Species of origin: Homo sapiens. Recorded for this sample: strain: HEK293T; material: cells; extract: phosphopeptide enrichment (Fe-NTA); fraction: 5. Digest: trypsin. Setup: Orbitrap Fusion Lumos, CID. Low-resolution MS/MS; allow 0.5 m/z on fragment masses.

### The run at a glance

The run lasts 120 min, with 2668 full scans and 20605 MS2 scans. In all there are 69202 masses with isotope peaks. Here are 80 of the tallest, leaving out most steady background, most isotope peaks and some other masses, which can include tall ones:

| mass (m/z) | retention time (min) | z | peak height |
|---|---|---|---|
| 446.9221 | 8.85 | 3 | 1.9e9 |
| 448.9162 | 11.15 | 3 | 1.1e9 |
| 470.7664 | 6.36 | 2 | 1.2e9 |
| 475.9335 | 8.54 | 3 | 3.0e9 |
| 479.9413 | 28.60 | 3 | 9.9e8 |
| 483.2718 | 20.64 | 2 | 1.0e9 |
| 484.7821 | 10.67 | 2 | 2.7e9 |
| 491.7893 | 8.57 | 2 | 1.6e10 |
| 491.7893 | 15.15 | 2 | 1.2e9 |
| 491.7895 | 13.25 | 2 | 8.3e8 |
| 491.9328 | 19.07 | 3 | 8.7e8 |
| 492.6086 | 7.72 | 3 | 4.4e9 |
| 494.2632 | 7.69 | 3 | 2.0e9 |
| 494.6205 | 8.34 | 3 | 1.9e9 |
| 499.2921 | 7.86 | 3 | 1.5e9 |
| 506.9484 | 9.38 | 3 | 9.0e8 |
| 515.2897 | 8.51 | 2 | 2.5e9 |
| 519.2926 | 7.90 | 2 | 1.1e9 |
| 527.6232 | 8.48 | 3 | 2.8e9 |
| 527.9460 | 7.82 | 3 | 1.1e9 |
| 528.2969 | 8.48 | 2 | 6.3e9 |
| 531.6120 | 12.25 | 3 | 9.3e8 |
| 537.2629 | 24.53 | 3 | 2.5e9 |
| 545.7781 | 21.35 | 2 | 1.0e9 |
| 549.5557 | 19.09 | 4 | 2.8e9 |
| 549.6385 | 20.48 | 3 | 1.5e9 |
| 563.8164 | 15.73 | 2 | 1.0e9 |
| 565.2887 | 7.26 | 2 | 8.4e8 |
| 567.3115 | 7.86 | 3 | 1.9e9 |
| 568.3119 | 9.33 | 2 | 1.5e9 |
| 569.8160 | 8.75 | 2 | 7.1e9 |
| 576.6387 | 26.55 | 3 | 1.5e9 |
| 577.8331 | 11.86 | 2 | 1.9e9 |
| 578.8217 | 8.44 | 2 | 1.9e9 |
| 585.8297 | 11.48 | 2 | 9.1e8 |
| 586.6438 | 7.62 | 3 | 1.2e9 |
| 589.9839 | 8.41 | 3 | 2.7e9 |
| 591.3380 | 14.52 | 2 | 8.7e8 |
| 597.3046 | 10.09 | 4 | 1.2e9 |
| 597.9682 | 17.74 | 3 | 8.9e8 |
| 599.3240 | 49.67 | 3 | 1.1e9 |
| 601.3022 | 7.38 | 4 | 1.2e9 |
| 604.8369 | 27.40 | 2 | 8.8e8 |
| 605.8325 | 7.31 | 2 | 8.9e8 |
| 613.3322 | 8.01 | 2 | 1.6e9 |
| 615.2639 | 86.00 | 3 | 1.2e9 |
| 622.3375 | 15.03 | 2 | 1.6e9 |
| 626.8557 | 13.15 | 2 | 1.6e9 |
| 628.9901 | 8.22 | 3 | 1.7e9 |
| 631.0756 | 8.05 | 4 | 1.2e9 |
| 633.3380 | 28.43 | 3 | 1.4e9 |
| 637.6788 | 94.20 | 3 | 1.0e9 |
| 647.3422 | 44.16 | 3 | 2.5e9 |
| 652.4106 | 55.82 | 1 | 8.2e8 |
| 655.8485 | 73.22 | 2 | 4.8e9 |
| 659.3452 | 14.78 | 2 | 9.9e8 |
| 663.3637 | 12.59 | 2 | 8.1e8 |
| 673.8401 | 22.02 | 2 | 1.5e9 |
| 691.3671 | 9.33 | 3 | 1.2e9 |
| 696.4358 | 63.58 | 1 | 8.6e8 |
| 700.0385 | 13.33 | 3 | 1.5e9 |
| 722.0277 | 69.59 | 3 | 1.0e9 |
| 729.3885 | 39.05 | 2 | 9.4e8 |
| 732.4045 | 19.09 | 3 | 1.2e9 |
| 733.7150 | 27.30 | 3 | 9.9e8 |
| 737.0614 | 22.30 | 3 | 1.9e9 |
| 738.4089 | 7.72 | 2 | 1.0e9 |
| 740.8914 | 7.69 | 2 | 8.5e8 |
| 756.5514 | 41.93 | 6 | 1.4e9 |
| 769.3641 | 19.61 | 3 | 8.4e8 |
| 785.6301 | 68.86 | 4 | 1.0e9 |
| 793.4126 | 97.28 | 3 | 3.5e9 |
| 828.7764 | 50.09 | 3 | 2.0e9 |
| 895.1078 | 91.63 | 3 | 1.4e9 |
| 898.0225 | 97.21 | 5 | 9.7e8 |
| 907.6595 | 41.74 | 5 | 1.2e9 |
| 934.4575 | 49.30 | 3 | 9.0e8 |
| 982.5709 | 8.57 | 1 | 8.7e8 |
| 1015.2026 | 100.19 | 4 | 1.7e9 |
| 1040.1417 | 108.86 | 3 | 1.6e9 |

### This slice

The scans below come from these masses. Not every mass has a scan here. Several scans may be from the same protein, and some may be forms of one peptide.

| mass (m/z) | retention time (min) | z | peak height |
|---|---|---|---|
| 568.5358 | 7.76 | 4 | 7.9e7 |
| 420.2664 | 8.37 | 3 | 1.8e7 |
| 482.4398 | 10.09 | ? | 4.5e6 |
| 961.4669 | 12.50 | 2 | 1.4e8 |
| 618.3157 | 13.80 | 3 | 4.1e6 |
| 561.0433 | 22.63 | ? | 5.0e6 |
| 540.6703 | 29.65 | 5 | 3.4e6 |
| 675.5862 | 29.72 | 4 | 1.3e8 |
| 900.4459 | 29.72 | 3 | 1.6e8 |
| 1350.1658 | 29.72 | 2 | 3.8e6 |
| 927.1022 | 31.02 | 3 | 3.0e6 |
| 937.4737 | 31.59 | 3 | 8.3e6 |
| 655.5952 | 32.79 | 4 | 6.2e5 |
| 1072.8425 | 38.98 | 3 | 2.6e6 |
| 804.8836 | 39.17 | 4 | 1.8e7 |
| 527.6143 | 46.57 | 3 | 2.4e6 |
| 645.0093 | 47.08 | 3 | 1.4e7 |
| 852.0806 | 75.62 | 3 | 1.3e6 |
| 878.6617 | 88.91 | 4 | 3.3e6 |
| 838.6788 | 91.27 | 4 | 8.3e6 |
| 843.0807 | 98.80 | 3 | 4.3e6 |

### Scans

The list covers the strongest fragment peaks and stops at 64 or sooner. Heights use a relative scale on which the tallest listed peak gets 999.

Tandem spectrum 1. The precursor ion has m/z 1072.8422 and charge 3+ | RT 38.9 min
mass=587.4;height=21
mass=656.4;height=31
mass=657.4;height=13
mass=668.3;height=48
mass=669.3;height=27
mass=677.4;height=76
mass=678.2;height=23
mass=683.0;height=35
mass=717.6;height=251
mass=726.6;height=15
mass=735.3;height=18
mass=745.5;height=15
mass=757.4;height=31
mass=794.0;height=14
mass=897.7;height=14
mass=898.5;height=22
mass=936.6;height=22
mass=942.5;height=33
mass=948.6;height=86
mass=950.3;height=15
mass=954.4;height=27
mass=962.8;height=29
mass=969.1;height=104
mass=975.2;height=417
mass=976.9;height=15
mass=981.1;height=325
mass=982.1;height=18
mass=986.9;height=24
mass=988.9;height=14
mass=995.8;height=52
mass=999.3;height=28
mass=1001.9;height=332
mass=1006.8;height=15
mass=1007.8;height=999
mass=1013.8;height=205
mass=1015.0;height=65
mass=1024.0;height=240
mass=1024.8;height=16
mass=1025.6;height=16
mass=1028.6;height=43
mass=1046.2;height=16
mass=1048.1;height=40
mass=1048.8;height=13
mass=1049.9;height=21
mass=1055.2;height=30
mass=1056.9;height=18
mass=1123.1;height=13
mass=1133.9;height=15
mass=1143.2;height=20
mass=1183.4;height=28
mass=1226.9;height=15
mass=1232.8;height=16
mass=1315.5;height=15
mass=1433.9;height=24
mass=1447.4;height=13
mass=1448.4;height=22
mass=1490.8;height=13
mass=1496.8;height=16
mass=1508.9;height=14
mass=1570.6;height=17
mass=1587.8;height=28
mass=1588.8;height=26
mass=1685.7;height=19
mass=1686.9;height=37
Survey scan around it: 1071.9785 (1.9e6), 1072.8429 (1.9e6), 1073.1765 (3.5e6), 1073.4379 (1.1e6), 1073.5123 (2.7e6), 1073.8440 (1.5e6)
Peak annotations:
898.5	y6
999.3	y7 +T
587.4	b1 +(tmt)-K(tmt)
1007.8	b5
683.0	b6++ +K(tmt)
1587.8	y13-H3PO4
656.4	b2-H3PO4
1433.9	b7-H3PO4
948.6	b11-H3PO4++
717.6	b7-H3PO4++ or y5-H2O
657.4	b2-H3PO4 isotope
Best hit: (tmt)-K(tmt)S(ph)PVGK(tmt)S(ph)PPS(ph)TGS(ph)TYGSSQK(tmt)
Assignment confidence: 0.60
Other candidates: (tmt)-K(tmt)S(ph)PVGK(tmt)S(ph)PPST(ph)GS(ph)TYGSSQK(tmt) - 0.15; (tmt)-K(tmt)S(ph)PVGK(tmt)S(ph)PPS(ph)TGST(ph)YGSSQK(tmt) - 0.10; (tmt)-K(tmt)S(ph)PVGK(tmt)S(ph)PPS(ph)T(ph)GSTYGSSQK(tmt) - 0.05
Source protein: Thyroid hormone receptor-associated protein 3 (THRAP3, Q9Y2W1)

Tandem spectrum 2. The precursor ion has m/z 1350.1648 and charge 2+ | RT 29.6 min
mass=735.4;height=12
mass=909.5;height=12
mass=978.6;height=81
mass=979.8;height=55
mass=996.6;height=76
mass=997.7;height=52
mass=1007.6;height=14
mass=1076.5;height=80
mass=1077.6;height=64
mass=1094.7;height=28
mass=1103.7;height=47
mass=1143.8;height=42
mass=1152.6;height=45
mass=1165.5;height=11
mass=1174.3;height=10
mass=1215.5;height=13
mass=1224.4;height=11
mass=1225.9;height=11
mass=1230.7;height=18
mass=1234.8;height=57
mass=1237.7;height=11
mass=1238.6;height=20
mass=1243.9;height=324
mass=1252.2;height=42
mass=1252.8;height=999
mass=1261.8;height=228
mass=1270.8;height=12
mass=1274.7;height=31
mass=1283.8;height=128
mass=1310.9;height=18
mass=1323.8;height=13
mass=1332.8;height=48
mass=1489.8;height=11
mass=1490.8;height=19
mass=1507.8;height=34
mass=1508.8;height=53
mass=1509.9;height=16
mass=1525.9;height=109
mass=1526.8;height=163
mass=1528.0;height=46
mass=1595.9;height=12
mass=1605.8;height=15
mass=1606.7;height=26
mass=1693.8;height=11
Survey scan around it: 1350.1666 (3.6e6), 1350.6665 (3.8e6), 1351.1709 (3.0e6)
Peak annotations:
1143.8	y9
1508.8	y12 +PS(ph)T
1094.7	b6
1507.8	y13-H3PO4
996.6	b6-H3PO4
1076.5	b6-H2O
997.7	b6-H3PO4 isotope
1509.9	y12 isotope
Best hit: (tmt)-S(ph)PVGK(tmt)SPPS(ph)TGSTYGSSQK(tmt)
Assignment confidence: 0.25
Other candidates: (tmt)-S(ph)PVGK(tmt)SPPST(ph)GSTYGSSQK(tmt) - 0.20; (tmt)-S(ph)PVGK(tmt)SPPSTGS(ph)TYGSSQK(tmt) - 0.10; (tmt)-S(ph)PVGK(tmt)S(ph)PPSTGSTYGSSQK(tmt) - 0.05
Source protein: Thyroid hormone receptor-associated protein 3 (THRAP3, Q9Y2W1), if the peptide is right

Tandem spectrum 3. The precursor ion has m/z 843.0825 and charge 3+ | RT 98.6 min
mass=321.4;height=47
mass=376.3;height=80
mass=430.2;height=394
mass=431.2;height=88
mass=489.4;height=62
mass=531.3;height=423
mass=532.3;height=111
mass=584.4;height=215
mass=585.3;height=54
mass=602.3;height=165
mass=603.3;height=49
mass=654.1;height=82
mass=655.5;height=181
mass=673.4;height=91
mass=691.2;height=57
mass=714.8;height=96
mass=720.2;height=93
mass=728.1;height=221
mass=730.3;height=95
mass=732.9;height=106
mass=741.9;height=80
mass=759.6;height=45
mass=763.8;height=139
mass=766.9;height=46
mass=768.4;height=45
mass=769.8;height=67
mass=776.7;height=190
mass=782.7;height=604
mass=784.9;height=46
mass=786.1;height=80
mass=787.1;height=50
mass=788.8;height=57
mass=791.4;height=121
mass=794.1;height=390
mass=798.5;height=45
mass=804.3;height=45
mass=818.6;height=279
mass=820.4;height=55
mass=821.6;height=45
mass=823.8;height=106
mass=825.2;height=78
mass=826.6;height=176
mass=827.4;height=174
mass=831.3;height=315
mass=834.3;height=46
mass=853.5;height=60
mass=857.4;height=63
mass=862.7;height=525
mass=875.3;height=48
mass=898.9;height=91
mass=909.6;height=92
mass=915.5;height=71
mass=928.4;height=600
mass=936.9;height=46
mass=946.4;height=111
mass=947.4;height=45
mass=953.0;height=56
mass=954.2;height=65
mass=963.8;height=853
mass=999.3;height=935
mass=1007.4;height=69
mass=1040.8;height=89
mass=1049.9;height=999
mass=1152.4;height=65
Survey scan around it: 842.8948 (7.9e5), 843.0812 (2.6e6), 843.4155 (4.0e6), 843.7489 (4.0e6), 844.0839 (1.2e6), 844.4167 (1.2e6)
Peak annotations:
430.2	y4
531.3	y5 +T
673.4	y7 +AA
804.3	y8 +M
875.3	y9 +A
946.4	y10 +A
1152.4	b8
741.9	b12++
791.4	b13++ +V
862.7	b15++ +AA
928.4	b16++ +M
963.8	b17++ +A
999.3	b18++ +A
1049.9	b19++ +T
584.4	y6-H2O
857.4	y9-H2O
732.9	b12-H2O++
782.7	b13-H2O++
853.5	b15-H2O++
602.3	y6 or y13++
431.2	y4 isotope
532.3	y5 isotope
947.4	y10 isotope
Best hit: (tmt)-TDTS(ph)PVLETAGTVAAMAATPSAR
Assignment confidence: 0.65
Other candidates: (tmt)-TDT(ph)SPVLETAGTVAAMAATPSAR - 0.10; (tmt)-T(ph)DTSPVLETAGTVAAMAATPSAR - 0.05
Source protein: Pseudouridylate synthase TRUB1 (TRUB1, Q8WWH5)

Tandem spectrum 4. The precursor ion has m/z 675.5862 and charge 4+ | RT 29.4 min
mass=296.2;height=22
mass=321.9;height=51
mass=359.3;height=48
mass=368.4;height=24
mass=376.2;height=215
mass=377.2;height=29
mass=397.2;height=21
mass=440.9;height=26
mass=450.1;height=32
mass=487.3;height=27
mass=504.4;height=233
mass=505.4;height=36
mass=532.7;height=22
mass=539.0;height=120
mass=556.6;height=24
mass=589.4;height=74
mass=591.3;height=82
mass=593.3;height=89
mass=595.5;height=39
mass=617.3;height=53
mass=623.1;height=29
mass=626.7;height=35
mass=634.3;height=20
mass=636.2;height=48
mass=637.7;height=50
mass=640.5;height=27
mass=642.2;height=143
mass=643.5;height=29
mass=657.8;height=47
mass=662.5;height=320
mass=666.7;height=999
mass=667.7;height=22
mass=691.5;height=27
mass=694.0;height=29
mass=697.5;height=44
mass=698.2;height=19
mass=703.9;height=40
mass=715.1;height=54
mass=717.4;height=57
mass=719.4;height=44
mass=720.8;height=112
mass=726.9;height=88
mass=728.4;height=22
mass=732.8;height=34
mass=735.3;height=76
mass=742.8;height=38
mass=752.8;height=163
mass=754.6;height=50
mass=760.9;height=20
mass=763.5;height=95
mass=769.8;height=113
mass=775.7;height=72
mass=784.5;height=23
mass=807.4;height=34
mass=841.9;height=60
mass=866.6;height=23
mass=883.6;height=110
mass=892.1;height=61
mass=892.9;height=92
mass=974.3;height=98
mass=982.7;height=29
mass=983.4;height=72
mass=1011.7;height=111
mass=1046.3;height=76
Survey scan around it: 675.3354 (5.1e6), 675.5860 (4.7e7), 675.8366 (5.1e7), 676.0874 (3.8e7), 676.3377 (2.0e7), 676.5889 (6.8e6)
Peak annotations:
376.2	y1 +K(tmt)
591.3	y3 +SQ
735.3	y5 +GS
666.7	y11++
763.5	y13++ +PP
397.2	b1 +(tmt)-S(ph)
593.3	b3 +PV
728.4	b9++
807.4	b11++ +TG
1011.7	b15++
487.3	y2-NH3
717.4	y5-H2O
539.0	b6-H3PO4++
769.8	b10-H2O++
504.4	y2 or b5++
974.3	b14-H2O++ or b14-NH3++
377.2	y1 isotope
Best hit: (tmt)-S(ph)PVGK(tmt)S(ph)PPSTGSTYGSSQK(tmt)
Assignment confidence: 0.95
Other candidates: none
Source protein: Thyroid hormone receptor-associated protein 3 (THRAP3, Q9Y2W1)

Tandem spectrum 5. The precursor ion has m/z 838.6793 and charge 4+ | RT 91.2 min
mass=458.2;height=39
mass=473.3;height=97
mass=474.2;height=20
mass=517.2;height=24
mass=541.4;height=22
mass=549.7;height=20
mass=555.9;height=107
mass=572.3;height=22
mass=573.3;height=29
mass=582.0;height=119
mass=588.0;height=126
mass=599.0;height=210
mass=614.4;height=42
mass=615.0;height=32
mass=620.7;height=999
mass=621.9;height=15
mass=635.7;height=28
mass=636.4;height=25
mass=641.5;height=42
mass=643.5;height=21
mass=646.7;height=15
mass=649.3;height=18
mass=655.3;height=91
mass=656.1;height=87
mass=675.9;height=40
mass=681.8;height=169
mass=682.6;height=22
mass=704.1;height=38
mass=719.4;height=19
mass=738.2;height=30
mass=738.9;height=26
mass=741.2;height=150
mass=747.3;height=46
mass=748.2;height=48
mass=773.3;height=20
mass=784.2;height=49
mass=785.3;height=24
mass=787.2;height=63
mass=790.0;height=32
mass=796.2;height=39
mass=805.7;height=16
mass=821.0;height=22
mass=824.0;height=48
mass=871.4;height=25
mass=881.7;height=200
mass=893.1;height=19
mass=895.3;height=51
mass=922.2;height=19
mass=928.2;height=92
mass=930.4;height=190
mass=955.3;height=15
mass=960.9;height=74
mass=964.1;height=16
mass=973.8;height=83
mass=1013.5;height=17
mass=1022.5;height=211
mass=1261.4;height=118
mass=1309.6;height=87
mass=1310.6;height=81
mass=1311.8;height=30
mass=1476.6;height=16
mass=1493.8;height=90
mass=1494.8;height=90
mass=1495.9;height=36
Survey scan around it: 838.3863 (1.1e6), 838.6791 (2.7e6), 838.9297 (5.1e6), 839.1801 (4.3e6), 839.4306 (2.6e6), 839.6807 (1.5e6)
Peak annotations:
555.9	y13+++
930.4	y15++ +PP
620.7	y15+++
973.8	y16++ +S
1022.5	y17++ +P
681.8	y17+++
458.2	b2 +(tmt)-EV
541.4	b7++
599.0	b8++ +D
1309.6	b9 +L
655.3	b9++
704.1	b10++ +P
1493.8	b11 +S
796.2	b12++ +P
824.0	y13-H2O++
881.7	y14++ or y22+++
1310.6	b9 isotope
1494.8	b11 isotope
Best hit: (tmt)-EVHDELEDLPSPPPPLSPPPTTS(ph)PHK(tmt)
Assignment confidence: 0.65
Other candidates: (tmt)-EVHDELEDLPSPPPPLS(ph)PPPTTSPHK(tmt) - 0.10; (tmt)-EVHDELEDLPSPPPPLSPPPTT(ph)SPHK(tmt) - 0.05
Source protein: Gephyrin (GPHN, Q9NQX3)

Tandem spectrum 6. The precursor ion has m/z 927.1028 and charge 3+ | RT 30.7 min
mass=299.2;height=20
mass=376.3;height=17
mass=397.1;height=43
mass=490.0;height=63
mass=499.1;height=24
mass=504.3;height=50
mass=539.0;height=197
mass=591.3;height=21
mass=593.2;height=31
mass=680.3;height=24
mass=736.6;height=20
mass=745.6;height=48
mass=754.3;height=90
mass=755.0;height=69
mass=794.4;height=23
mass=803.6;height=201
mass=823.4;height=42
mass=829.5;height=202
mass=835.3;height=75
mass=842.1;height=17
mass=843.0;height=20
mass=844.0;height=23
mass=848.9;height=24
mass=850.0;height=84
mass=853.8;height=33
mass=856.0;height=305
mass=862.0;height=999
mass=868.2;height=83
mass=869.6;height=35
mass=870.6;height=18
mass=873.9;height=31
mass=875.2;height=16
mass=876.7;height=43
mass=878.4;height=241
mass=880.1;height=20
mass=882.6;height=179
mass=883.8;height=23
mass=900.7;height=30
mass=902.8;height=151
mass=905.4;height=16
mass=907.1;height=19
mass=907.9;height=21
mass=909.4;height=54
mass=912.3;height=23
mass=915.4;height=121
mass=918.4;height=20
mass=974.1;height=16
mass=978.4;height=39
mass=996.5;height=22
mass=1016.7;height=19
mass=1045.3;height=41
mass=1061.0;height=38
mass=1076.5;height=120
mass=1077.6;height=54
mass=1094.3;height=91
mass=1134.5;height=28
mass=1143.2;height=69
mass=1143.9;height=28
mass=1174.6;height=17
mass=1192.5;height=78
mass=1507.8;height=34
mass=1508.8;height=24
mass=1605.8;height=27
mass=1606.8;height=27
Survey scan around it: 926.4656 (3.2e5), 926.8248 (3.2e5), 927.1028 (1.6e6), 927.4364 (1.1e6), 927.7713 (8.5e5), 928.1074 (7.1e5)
Peak annotations:
376.3	y1 +K(tmt)
591.3	y3 +SQ
978.4	y6 +YGS(ph)
1605.8	y13
803.6	y13++
1094.3	y16++ +GK(tmt)S(ph)
397.1	b1 +(tmt)-S(ph)
593.2	b3 +PV
1174.6	b6 +GK(tmt)S(ph)
1507.8	y13-H3PO4
754.3	y13-H3PO4++
1045.3	y16-H3PO4++
1143.2	y18-H3PO4++
1076.5	b6-H3PO4
539.0	b6-H3PO4++
1077.6	b6-H3PO4 isotope
1606.8	y13 isotope
Best hit: (tmt)-S(ph)PVGK(tmt)S(ph)PPSTGSTYGS(ph)SQK(tmt)
Assignment confidence: 0.45
Other candidates: (tmt)-S(ph)PVGK(tmt)S(ph)PPSTGS(ph)TYGSSQK(tmt) - 0.15; (tmt)-S(ph)PVGK(tmt)S(ph)PPS(ph)TGSTYGSSQK(tmt) - 0.10; (tmt)-S(ph)PVGK(tmt)S(ph)PPSTGSTYGSS(ph)QK(tmt) - 0.10
Source protein: Thyroid hormone receptor-associated protein 3 (THRAP3, Q9Y2W1), if the peptide is right

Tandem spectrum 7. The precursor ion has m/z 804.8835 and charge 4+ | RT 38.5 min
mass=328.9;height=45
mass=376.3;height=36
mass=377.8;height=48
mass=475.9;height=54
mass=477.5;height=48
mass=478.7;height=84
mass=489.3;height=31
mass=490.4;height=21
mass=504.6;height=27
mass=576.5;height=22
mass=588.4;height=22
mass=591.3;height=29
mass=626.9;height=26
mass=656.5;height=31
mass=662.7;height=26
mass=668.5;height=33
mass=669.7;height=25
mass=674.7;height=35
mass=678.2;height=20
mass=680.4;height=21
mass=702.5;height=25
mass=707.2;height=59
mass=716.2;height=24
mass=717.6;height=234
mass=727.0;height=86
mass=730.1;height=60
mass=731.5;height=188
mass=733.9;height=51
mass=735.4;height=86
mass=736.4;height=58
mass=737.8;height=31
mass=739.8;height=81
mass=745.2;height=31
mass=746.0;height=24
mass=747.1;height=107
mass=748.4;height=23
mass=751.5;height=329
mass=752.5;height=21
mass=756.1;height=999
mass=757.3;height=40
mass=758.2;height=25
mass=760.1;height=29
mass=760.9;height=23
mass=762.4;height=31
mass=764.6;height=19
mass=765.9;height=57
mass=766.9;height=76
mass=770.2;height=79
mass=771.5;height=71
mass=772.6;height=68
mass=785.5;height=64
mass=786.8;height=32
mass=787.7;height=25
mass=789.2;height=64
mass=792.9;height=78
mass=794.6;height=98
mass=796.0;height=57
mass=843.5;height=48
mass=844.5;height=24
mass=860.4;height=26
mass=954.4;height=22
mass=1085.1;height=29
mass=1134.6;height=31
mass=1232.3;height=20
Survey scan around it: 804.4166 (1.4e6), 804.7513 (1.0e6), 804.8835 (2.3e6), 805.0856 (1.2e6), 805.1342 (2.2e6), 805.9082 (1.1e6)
Peak annotations:
376.3	y1 +K(tmt)
591.3	y3 +SQ
735.4	y5 +GS
731.5	y15-H2O+++
1085.1	y16-H3PO4++
656.5	b2-H3PO4
328.9	b2-H3PO4++
717.6	b7-H3PO4++
765.9	b8-H3PO4++
794.6	y13-H3PO4++ or y12++
Best hit: (tmt)-K(tmt)S(ph)PVGK(tmt)S(ph)PPS(ph)TGS(ph)TYGSSQK(tmt)
Assignment confidence: 0.25
Other candidates: (tmt)-K(tmt)S(ph)PVGK(tmt)S(ph)PPS(ph)TGST(ph)YGSSQK(tmt) - 0.10; (tmt)-K(tmt)S(ph)PVGK(tmt)S(ph)PPST(ph)GS(ph)TYGSSQK(tmt) - 0.10; (tmt)-K(tmt)S(ph)PVGK(tmt)S(ph)PPSTGS(ph)T(ph)YGSSQK(tmt) - 0.10
Source protein: Thyroid hormone receptor-associated protein 3 (THRAP3, Q9Y2W1), if the peptide is right

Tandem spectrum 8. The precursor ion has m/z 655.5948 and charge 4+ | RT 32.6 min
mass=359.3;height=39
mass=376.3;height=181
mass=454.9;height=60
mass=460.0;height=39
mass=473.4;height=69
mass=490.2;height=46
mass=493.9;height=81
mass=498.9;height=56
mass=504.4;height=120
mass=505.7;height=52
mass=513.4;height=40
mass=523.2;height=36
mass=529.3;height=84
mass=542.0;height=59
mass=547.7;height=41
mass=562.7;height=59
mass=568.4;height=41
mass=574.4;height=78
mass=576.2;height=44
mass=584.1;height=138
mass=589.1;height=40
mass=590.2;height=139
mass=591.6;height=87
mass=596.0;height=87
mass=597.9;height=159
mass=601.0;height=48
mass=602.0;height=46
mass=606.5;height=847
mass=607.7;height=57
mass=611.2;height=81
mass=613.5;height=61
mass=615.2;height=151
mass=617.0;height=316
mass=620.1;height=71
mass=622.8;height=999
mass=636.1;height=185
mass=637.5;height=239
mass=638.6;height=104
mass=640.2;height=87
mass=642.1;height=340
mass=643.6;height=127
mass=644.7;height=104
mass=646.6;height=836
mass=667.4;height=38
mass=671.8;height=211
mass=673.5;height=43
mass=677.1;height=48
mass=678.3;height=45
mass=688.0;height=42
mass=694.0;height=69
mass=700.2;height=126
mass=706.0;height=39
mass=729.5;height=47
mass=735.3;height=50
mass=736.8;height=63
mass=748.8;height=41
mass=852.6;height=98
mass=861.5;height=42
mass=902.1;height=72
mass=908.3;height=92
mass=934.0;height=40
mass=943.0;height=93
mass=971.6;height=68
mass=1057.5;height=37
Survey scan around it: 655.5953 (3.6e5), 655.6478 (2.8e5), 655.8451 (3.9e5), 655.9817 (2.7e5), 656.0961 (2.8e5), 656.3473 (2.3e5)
Compared with scan 4, the neutral mass is about 79.97 Da lighter. The peaks in common include scan 4's y1, y3 and y5. Shifted by that mass, divided by the ion's charge: that scan's b3 to 513.4, b15++ to 971.6.
Peak annotations:
376.3	y1 +K(tmt)
504.4	y2 +Q
591.6	y3 +S
735.3	y5 +GS
622.8	y10++
513.4	b3 +(tmt)-SPV
861.5	b13++
943.0	b14++ +Y
971.6	b15++ +G
574.4	y3-NH3
498.9	b6-H3PO4++
596.0	b8-H3PO4++
852.6	b13-H2O++
Best hit: (tmt)-SPVGK(tmt)S(ph)PPSTGSTYGSSQK(tmt)
Assignment confidence: 0.75
Other candidates: (tmt)-S(ph)PVGK(tmt)SPPSTGSTYGSSQK(tmt) - 0.25
Source protein: Thyroid hormone receptor-associated protein 3 (THRAP3, Q9Y2W1)

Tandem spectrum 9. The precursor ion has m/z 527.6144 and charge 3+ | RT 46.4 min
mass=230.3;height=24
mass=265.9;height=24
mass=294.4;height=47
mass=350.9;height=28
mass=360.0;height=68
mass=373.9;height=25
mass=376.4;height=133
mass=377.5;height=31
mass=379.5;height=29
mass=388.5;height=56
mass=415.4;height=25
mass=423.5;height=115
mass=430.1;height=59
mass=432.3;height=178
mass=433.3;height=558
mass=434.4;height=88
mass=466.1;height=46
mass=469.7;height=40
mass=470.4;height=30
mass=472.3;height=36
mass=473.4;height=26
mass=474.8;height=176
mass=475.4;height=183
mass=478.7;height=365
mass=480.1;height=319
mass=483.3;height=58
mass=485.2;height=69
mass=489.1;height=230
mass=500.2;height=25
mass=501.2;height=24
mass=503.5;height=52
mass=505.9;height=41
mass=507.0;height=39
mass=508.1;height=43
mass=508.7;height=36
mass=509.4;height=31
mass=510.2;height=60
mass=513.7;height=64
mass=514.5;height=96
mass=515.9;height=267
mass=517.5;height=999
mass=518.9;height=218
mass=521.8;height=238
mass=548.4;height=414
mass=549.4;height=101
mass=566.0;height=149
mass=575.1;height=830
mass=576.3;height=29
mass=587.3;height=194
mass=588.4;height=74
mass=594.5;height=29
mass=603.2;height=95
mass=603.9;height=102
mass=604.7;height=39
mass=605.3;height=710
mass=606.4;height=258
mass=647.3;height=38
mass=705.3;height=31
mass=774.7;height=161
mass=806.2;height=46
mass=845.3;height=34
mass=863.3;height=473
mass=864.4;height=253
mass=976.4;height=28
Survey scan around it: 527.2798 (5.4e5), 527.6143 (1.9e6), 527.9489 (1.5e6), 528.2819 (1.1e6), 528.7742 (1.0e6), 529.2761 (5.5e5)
Peak annotations:
376.4	y1 +K(tmt)
433.3	y2 +G
548.4	y3 +D
605.3	y4 +G
705.3	b5
863.3	b7 +TG
432.3	b7++
976.4	b8 +L
489.1	b8++
517.5	b9++ +G
575.1	b10++ +D
603.2	b11++ +G
415.4	y2-H2O
587.3	y4-H2O
423.5	b7-H2O++
480.1	b8-H2O++
566.0	b10-H2O++
377.5	y1 isotope
434.4	y2 isotope
549.4	y3 isotope
606.4	y4 isotope
864.4	b7 isotope
Best hit: (tmt)-GSFS(-h2o)DTGLGDGK(tmt)
Assignment confidence: 0.35
Other candidates: (tmt)-GS(-h2o)FSDTGLGDGK(tmt) - 0.35; (tmt)-GSFSDT(-h2o)GLGDGK(tmt) - 0.10; (tmt)-GSFSD(-h2o)TGLGDGK(tmt) - 0.05
Source protein: Thyroid hormone receptor-associated protein 3 (THRAP3, Q9Y2W1)

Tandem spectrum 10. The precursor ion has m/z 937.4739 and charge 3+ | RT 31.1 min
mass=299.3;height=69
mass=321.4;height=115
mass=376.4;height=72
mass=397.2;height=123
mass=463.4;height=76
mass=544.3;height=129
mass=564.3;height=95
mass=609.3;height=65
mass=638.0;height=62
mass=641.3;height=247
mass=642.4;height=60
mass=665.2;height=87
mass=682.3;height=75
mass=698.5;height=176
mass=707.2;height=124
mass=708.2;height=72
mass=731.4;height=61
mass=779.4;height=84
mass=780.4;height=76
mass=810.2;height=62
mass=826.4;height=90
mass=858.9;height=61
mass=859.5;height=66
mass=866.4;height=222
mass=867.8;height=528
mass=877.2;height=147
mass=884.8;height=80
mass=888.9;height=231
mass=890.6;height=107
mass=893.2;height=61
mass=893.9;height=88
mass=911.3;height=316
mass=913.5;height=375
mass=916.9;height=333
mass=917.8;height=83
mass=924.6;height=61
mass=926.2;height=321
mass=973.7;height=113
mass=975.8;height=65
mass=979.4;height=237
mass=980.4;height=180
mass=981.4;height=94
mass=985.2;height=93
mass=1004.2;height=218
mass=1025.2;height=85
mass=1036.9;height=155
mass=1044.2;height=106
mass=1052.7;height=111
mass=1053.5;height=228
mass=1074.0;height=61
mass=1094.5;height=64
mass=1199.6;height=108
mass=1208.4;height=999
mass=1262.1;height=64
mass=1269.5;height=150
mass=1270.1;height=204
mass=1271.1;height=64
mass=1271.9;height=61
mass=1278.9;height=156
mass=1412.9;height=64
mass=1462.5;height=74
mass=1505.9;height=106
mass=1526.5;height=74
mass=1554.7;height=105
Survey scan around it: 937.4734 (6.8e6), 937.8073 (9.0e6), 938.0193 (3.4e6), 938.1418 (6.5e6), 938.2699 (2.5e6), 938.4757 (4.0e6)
Peak annotations:
376.4	y1 +K(tmt)
463.4	y2 +S
564.3	y3 +T
665.2	y4 +T
779.4	y5 +N
866.4	y6 +S
979.4	y7 +L
1094.5	y8 +D
1004.2	y17++
1052.7	y18++ +P
397.2	b1 +(tmt)-S(ph)
707.2	b4 +PGR
638.0	b10++
858.9	b14++
916.9	b15++ +D
609.3	b4-H3PO4
682.3	b12-H3PO4++
810.2	b14-H3PO4++
867.8	b15-H3PO4++
708.2	b4 isotope
980.4	y7 isotope
Best hit: (tmt)-S(ph)PGRPTQGALGEQQDLSNTTSK(tmt)
Assignment confidence: 0.95
Other candidates: none
Source protein: Transcriptional activator GLI3 (GLI3, P10071)

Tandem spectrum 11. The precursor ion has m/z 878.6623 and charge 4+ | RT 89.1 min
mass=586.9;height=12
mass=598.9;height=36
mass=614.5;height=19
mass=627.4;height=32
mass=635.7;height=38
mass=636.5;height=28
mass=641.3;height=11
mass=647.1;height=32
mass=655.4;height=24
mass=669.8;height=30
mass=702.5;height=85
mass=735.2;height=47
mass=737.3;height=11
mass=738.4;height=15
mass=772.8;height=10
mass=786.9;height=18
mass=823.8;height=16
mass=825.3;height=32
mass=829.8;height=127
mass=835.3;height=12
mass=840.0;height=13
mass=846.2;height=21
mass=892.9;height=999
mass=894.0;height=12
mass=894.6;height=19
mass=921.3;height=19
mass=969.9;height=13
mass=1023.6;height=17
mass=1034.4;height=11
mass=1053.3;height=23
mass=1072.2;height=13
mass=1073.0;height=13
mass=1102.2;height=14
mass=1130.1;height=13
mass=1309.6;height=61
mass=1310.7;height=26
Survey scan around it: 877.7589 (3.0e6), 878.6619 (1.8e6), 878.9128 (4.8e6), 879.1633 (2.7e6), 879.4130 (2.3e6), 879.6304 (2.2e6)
Peak annotations:
635.7	y9++
647.1	y15+++
735.2	y17+++ +PS(ph)
598.9	b8++
1309.6	b9 +L
655.4	b9++
702.5	y17-H3PO4+++
1310.7	b9 isotope
Best hit: (tmt)-EVHDELEDLPS(ph)PPPPLS(ph)PPPTTS(ph)PHK(tmt)
Assignment confidence: 0.50
Other candidates: (tmt)-EVHDELEDLPS(ph)PPPPLSPPPTT(ph)S(ph)PHK(tmt) - 0.05; (tmt)-EVHDELEDLPS(ph)PPPPLSPPPT(ph)TS(ph)PHK(tmt) - 0.05; (tmt)-EVHDELEDLPS(ph)PPPPLS(ph)PPPTT(ph)SPHK(tmt) - 0.05
Source protein: Gephyrin (GPHN, Q9NQX3), if the peptide is right

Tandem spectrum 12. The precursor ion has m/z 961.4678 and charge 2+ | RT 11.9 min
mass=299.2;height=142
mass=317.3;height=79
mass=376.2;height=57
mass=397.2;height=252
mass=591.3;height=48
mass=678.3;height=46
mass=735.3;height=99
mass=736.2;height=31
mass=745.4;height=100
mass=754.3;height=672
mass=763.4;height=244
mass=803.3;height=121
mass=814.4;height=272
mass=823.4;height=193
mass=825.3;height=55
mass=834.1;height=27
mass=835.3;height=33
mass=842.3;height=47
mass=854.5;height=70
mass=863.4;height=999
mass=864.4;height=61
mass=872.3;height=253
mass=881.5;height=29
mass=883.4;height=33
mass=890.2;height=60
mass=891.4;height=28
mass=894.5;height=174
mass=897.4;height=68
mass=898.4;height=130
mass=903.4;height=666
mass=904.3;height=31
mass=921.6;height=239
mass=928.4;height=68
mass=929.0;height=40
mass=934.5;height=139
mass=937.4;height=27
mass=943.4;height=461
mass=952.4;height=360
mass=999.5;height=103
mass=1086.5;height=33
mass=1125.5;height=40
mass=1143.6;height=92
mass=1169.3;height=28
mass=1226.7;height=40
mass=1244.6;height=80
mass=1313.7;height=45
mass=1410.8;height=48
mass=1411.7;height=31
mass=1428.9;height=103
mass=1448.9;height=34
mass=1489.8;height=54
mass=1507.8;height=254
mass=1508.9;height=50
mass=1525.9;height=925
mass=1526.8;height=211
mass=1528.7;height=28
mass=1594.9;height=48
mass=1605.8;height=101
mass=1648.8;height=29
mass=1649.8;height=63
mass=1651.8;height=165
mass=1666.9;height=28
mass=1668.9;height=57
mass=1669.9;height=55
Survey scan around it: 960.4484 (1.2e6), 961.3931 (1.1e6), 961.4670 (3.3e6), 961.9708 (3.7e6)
Peak annotations:
376.2	y1 +K(tmt)
735.3	y5
898.4	y6 +Y
999.5	y7 +T
1086.5	y8 +S
1143.6	y9 +G
1428.9	y12 +PST
1525.9	y13 +P
763.4	y13++
397.2	b1 +(tmt)-S(ph)
881.5	y6-NH3
1125.5	y9-H2O
1410.8	y12-H2O
1507.8	y13-H2O
754.3	y13-H2O++
825.3	b7-H3PO4
1448.9	b13-H3PO4
1528.7	b13-H2O
1244.6	y10 or b10
952.4	parent-H2O++
736.2	y5 isotope
1508.9	y13-H2O isotope
1526.8	y13 isotope
Best hit: (tmt)-S(ph)PPSTGSTYGSSQK(tmt)
Assignment confidence: 0.45
Other candidates: (tmt)-SPPS(ph)TGSTYGSSQK(tmt) - 0.40; (tmt)-SPPST(ph)GSTYGSSQK(tmt) - 0.15
Source protein: Thyroid hormone receptor-associated protein 3 (THRAP3, Q9Y2W1)

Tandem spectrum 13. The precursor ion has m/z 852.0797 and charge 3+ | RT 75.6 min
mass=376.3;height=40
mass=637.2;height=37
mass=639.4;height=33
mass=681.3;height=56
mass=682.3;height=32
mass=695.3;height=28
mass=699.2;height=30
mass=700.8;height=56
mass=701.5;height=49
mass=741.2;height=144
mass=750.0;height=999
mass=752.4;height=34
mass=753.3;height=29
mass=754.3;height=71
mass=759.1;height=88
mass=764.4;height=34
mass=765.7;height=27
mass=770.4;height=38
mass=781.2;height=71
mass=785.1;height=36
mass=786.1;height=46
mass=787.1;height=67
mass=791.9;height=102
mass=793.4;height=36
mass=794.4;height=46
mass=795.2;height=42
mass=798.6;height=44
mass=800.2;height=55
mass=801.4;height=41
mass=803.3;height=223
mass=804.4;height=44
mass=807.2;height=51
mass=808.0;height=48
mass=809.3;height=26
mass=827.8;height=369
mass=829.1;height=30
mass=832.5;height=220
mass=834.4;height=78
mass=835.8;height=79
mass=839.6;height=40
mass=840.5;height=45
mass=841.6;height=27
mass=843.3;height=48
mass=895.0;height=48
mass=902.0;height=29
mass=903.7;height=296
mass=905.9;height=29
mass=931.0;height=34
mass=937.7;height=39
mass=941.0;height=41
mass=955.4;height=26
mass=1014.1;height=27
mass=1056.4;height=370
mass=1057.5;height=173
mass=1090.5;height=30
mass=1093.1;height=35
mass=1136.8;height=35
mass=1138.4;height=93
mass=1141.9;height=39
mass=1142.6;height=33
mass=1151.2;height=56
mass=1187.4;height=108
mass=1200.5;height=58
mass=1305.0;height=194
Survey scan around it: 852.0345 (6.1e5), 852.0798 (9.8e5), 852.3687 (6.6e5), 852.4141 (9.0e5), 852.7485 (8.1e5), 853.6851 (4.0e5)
Peak annotations:
681.3	y6
839.6	y8 +GT
750.0	y15++
903.7	y18++ +PPL
1056.4	b8
764.4	y7-H2O
1093.1	b21-H3PO4++
741.2	y15-H2O++ or y15-NH3++
682.3	y6 isotope
1057.5	b8 isotope
Best hit: (tmt)-SS(ph)PPAPPLPPGSGS(ph)PGTPQALPR
Assignment confidence: 0.70
Other candidates: (tmt)-SS(ph)PPAPPLPPGSGSPGT(ph)PQALPR - 0.10; (tmt)-S(ph)SPPAPPLPPGSGS(ph)PGTPQALPR - 0.05
Source protein: SH3 domain-binding protein 1 (SH3BP1, Q9Y3L3)

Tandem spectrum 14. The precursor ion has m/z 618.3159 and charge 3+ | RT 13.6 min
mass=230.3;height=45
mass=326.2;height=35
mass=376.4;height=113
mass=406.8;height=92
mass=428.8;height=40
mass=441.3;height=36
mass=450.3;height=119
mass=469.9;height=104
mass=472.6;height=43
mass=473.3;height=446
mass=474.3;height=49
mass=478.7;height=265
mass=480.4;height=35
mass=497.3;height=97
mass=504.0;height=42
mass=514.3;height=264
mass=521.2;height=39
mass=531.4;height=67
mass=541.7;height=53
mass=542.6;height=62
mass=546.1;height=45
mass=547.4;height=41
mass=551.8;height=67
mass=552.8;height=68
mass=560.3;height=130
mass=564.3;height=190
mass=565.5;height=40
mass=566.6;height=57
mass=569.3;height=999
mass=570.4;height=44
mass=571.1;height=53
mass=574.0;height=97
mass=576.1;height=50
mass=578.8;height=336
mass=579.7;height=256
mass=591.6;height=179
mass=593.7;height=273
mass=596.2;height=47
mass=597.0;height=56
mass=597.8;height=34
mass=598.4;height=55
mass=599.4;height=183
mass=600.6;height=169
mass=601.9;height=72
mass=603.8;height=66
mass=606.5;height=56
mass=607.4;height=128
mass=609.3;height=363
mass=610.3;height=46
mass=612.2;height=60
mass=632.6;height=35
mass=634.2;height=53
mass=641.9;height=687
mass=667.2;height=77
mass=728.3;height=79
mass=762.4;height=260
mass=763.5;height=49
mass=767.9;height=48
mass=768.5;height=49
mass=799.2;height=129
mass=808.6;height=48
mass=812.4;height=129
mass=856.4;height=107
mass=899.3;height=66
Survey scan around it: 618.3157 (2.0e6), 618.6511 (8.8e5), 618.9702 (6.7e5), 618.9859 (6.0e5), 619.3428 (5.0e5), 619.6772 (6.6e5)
Peak annotations:
514.3	y5
812.4	y7 +S(ph)M
899.3	y8 +S
Best hit: (tmt)-GIIVIGDGSS(ph)MDVIAP
Assignment confidence: 0.20
Other candidates: (tmt)-GIIVIGDGS(ph)SMDVIAP - 0.10
Source protein: Isoform 3 of Phosphatidylinositol 3,4,5-trisphosphate 3-phosphatase and dual-specificity protein phosphatase PTEN (PTEN, P60484-3), if the peptide is right

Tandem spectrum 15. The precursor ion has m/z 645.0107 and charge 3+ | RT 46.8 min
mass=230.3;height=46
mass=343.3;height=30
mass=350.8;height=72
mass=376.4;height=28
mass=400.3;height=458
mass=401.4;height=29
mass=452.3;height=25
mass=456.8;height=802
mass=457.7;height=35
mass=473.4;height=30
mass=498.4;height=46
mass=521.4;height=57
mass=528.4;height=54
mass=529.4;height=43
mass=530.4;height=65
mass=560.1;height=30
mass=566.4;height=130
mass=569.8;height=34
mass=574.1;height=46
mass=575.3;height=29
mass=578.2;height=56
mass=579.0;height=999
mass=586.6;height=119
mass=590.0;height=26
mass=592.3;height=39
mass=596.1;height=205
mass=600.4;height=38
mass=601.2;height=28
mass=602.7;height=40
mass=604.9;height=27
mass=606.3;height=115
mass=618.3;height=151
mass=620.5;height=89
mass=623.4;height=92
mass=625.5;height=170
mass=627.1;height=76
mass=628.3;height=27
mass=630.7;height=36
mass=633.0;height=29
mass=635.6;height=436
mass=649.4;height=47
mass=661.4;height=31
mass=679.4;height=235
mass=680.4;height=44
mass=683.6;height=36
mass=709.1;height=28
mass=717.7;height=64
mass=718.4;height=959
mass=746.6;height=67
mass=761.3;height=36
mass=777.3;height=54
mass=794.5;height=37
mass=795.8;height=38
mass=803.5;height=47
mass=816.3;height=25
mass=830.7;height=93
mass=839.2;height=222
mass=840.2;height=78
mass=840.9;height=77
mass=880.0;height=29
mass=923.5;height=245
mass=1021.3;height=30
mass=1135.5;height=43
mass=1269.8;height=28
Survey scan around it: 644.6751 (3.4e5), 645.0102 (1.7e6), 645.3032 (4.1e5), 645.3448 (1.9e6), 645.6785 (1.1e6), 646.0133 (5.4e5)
Peak annotations:
400.3	y4
777.3	y7 +LPS(ph)
1021.3	y9 +ED
343.3	b1 +(tmt)-I
456.8	b4++ +K(tmt)PD
579.0	b6++ +ED
1269.8	b7 +L
635.6	b7++
880.0	b12++
566.4	y6-H3PO4
679.4	y7-H3PO4
794.5	y8-H3PO4
923.5	y9-H3PO4
1135.5	y11-H3PO4
718.4	b9-H3PO4++
401.4	y4 isotope
680.4	y7-H3PO4 isotope
Best hit: (tmt)-IK(tmt)PDEDLPS(ph)PGAR
Assignment confidence: 0.99
Other candidates: none
Source protein: Transcriptional activator GLI3 (GLI3, P10071)

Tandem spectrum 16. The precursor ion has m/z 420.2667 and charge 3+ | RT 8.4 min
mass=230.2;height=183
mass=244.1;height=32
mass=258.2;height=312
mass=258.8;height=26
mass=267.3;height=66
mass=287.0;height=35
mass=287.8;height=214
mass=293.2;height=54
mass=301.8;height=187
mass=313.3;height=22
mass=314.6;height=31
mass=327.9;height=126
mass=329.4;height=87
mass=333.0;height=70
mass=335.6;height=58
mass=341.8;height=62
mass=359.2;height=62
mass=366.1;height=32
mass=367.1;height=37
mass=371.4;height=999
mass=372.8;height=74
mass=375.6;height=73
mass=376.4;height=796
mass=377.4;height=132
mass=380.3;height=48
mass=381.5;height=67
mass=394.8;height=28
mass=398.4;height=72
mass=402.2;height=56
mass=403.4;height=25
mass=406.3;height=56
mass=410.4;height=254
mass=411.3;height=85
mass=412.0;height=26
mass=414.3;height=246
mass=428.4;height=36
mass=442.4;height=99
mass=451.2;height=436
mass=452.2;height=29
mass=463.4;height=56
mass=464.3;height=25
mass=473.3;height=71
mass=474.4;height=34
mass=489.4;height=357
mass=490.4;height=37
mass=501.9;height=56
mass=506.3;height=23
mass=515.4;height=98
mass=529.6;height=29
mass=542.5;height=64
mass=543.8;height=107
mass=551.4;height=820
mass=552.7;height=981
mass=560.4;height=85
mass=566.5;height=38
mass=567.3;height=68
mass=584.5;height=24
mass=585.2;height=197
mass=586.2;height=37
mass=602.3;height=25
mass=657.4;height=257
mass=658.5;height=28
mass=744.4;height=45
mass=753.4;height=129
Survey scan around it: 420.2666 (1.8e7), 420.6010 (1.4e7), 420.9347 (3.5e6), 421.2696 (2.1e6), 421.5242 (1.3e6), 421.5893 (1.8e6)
Peak annotations:
376.4	y1 +K(tmt)
489.4	y2 +L
560.4	y3 +A
657.4	y4 +P
329.4	y4++
744.4	y5 +S
451.2	y6++ +R
515.4	b2 +(tmt)-ER
258.2	b2++
602.3	b3 +S
301.8	b3++
414.3	parent-H2O+++
377.4	y1 isotope
490.4	y2 isotope
658.5	y4 isotope
Best hit: (tmt)-ERSPALK(tmt)
Assignment confidence: 0.90
Other candidates: none
Source protein: Thyroid hormone receptor-associated protein 3 (THRAP3, Q9Y2W1)

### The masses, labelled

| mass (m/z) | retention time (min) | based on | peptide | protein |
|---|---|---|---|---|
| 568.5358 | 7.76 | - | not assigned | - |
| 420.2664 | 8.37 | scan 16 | (tmt)-ERSPALK(tmt) | THRAP3 |
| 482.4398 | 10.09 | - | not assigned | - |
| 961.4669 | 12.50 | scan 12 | (tmt)-S(ph)PPSTGSTYGSSQK(tmt) (site uncertain) | THRAP3 |
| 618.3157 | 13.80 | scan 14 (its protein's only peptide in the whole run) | (tmt)-GIIVIGDGSS(ph)MDVIAP (only a guess) | PTEN, if the peptide is right (rests on one peptide) |
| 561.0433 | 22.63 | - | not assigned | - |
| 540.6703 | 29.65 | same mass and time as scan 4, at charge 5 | (tmt)-S(ph)PVGK(tmt)S(ph)PPSTGSTYGSSQK(tmt) | THRAP3 |
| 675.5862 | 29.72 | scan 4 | (tmt)-S(ph)PVGK(tmt)S(ph)PPSTGSTYGSSQK(tmt) | THRAP3 |
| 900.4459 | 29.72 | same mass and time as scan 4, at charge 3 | (tmt)-S(ph)PVGK(tmt)S(ph)PPSTGSTYGSSQK(tmt) | THRAP3 |
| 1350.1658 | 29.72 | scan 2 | (tmt)-S(ph)PVGK(tmt)SPPS(ph)TGSTYGSSQK(tmt) (only a guess) | THRAP3, if the peptide is right |
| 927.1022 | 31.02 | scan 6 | (tmt)-S(ph)PVGK(tmt)S(ph)PPSTGSTYGS(ph)SQK(tmt) (only a guess) | THRAP3, if the peptide is right |
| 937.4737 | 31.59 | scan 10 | (tmt)-S(ph)PGRPTQGALGEQQDLSNTTSK(tmt) | GLI3 |
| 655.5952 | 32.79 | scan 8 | (tmt)-SPVGK(tmt)S(ph)PPSTGSTYGSSQK(tmt) (site uncertain) | THRAP3 |
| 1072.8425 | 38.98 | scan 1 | (tmt)-K(tmt)S(ph)PVGK(tmt)S(ph)PPS(ph)TGS(ph)TYGSSQK(tmt) (site uncertain) | THRAP3 |
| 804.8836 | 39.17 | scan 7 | (tmt)-K(tmt)S(ph)PVGK(tmt)S(ph)PPS(ph)TGS(ph)TYGSSQK(tmt) (only a guess) | THRAP3, if the peptide is right |
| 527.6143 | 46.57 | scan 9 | (tmt)-GSFS(-h2o)DTGLGDGK(tmt) (site uncertain) | THRAP3 |
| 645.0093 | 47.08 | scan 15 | (tmt)-IK(tmt)PDEDLPS(ph)PGAR | GLI3 |
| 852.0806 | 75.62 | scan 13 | (tmt)-SS(ph)PPAPPLPPGSGS(ph)PGTPQALPR (site uncertain) | SH3BP1 |
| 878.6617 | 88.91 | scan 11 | (tmt)-EVHDELEDLPS(ph)PPPPLS(ph)PPPTTS(ph)PHK(tmt) (uncertain) | GPHN, if the peptide is right |
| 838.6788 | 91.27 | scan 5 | (tmt)-EVHDELEDLPSPPPPLSPPPTTS(ph)PHK(tmt) (site uncertain) | GPHN |
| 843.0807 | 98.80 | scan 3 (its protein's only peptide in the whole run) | (tmt)-TDTS(ph)PVLETAGTVAAMAATPSAR (site uncertain) | TRUB1 (rests on one peptide) |

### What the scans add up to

- Scans 1, 4, 8, 9, 12 and 16: 5 peptides of Thyroid hormone receptor-associated protein 3 (THRAP3, Q9Y2W1). These scans cover residues 246-252, 314-333 and 376-387 of its 955 residues. Scans 2, 6 and 7 may belong here too.
- Scans 10 and 15: 2 peptides of Transcriptional activator GLI3 (GLI3, P10071). These scans cover residues 437-449 and 664-685 of its 1580 residues.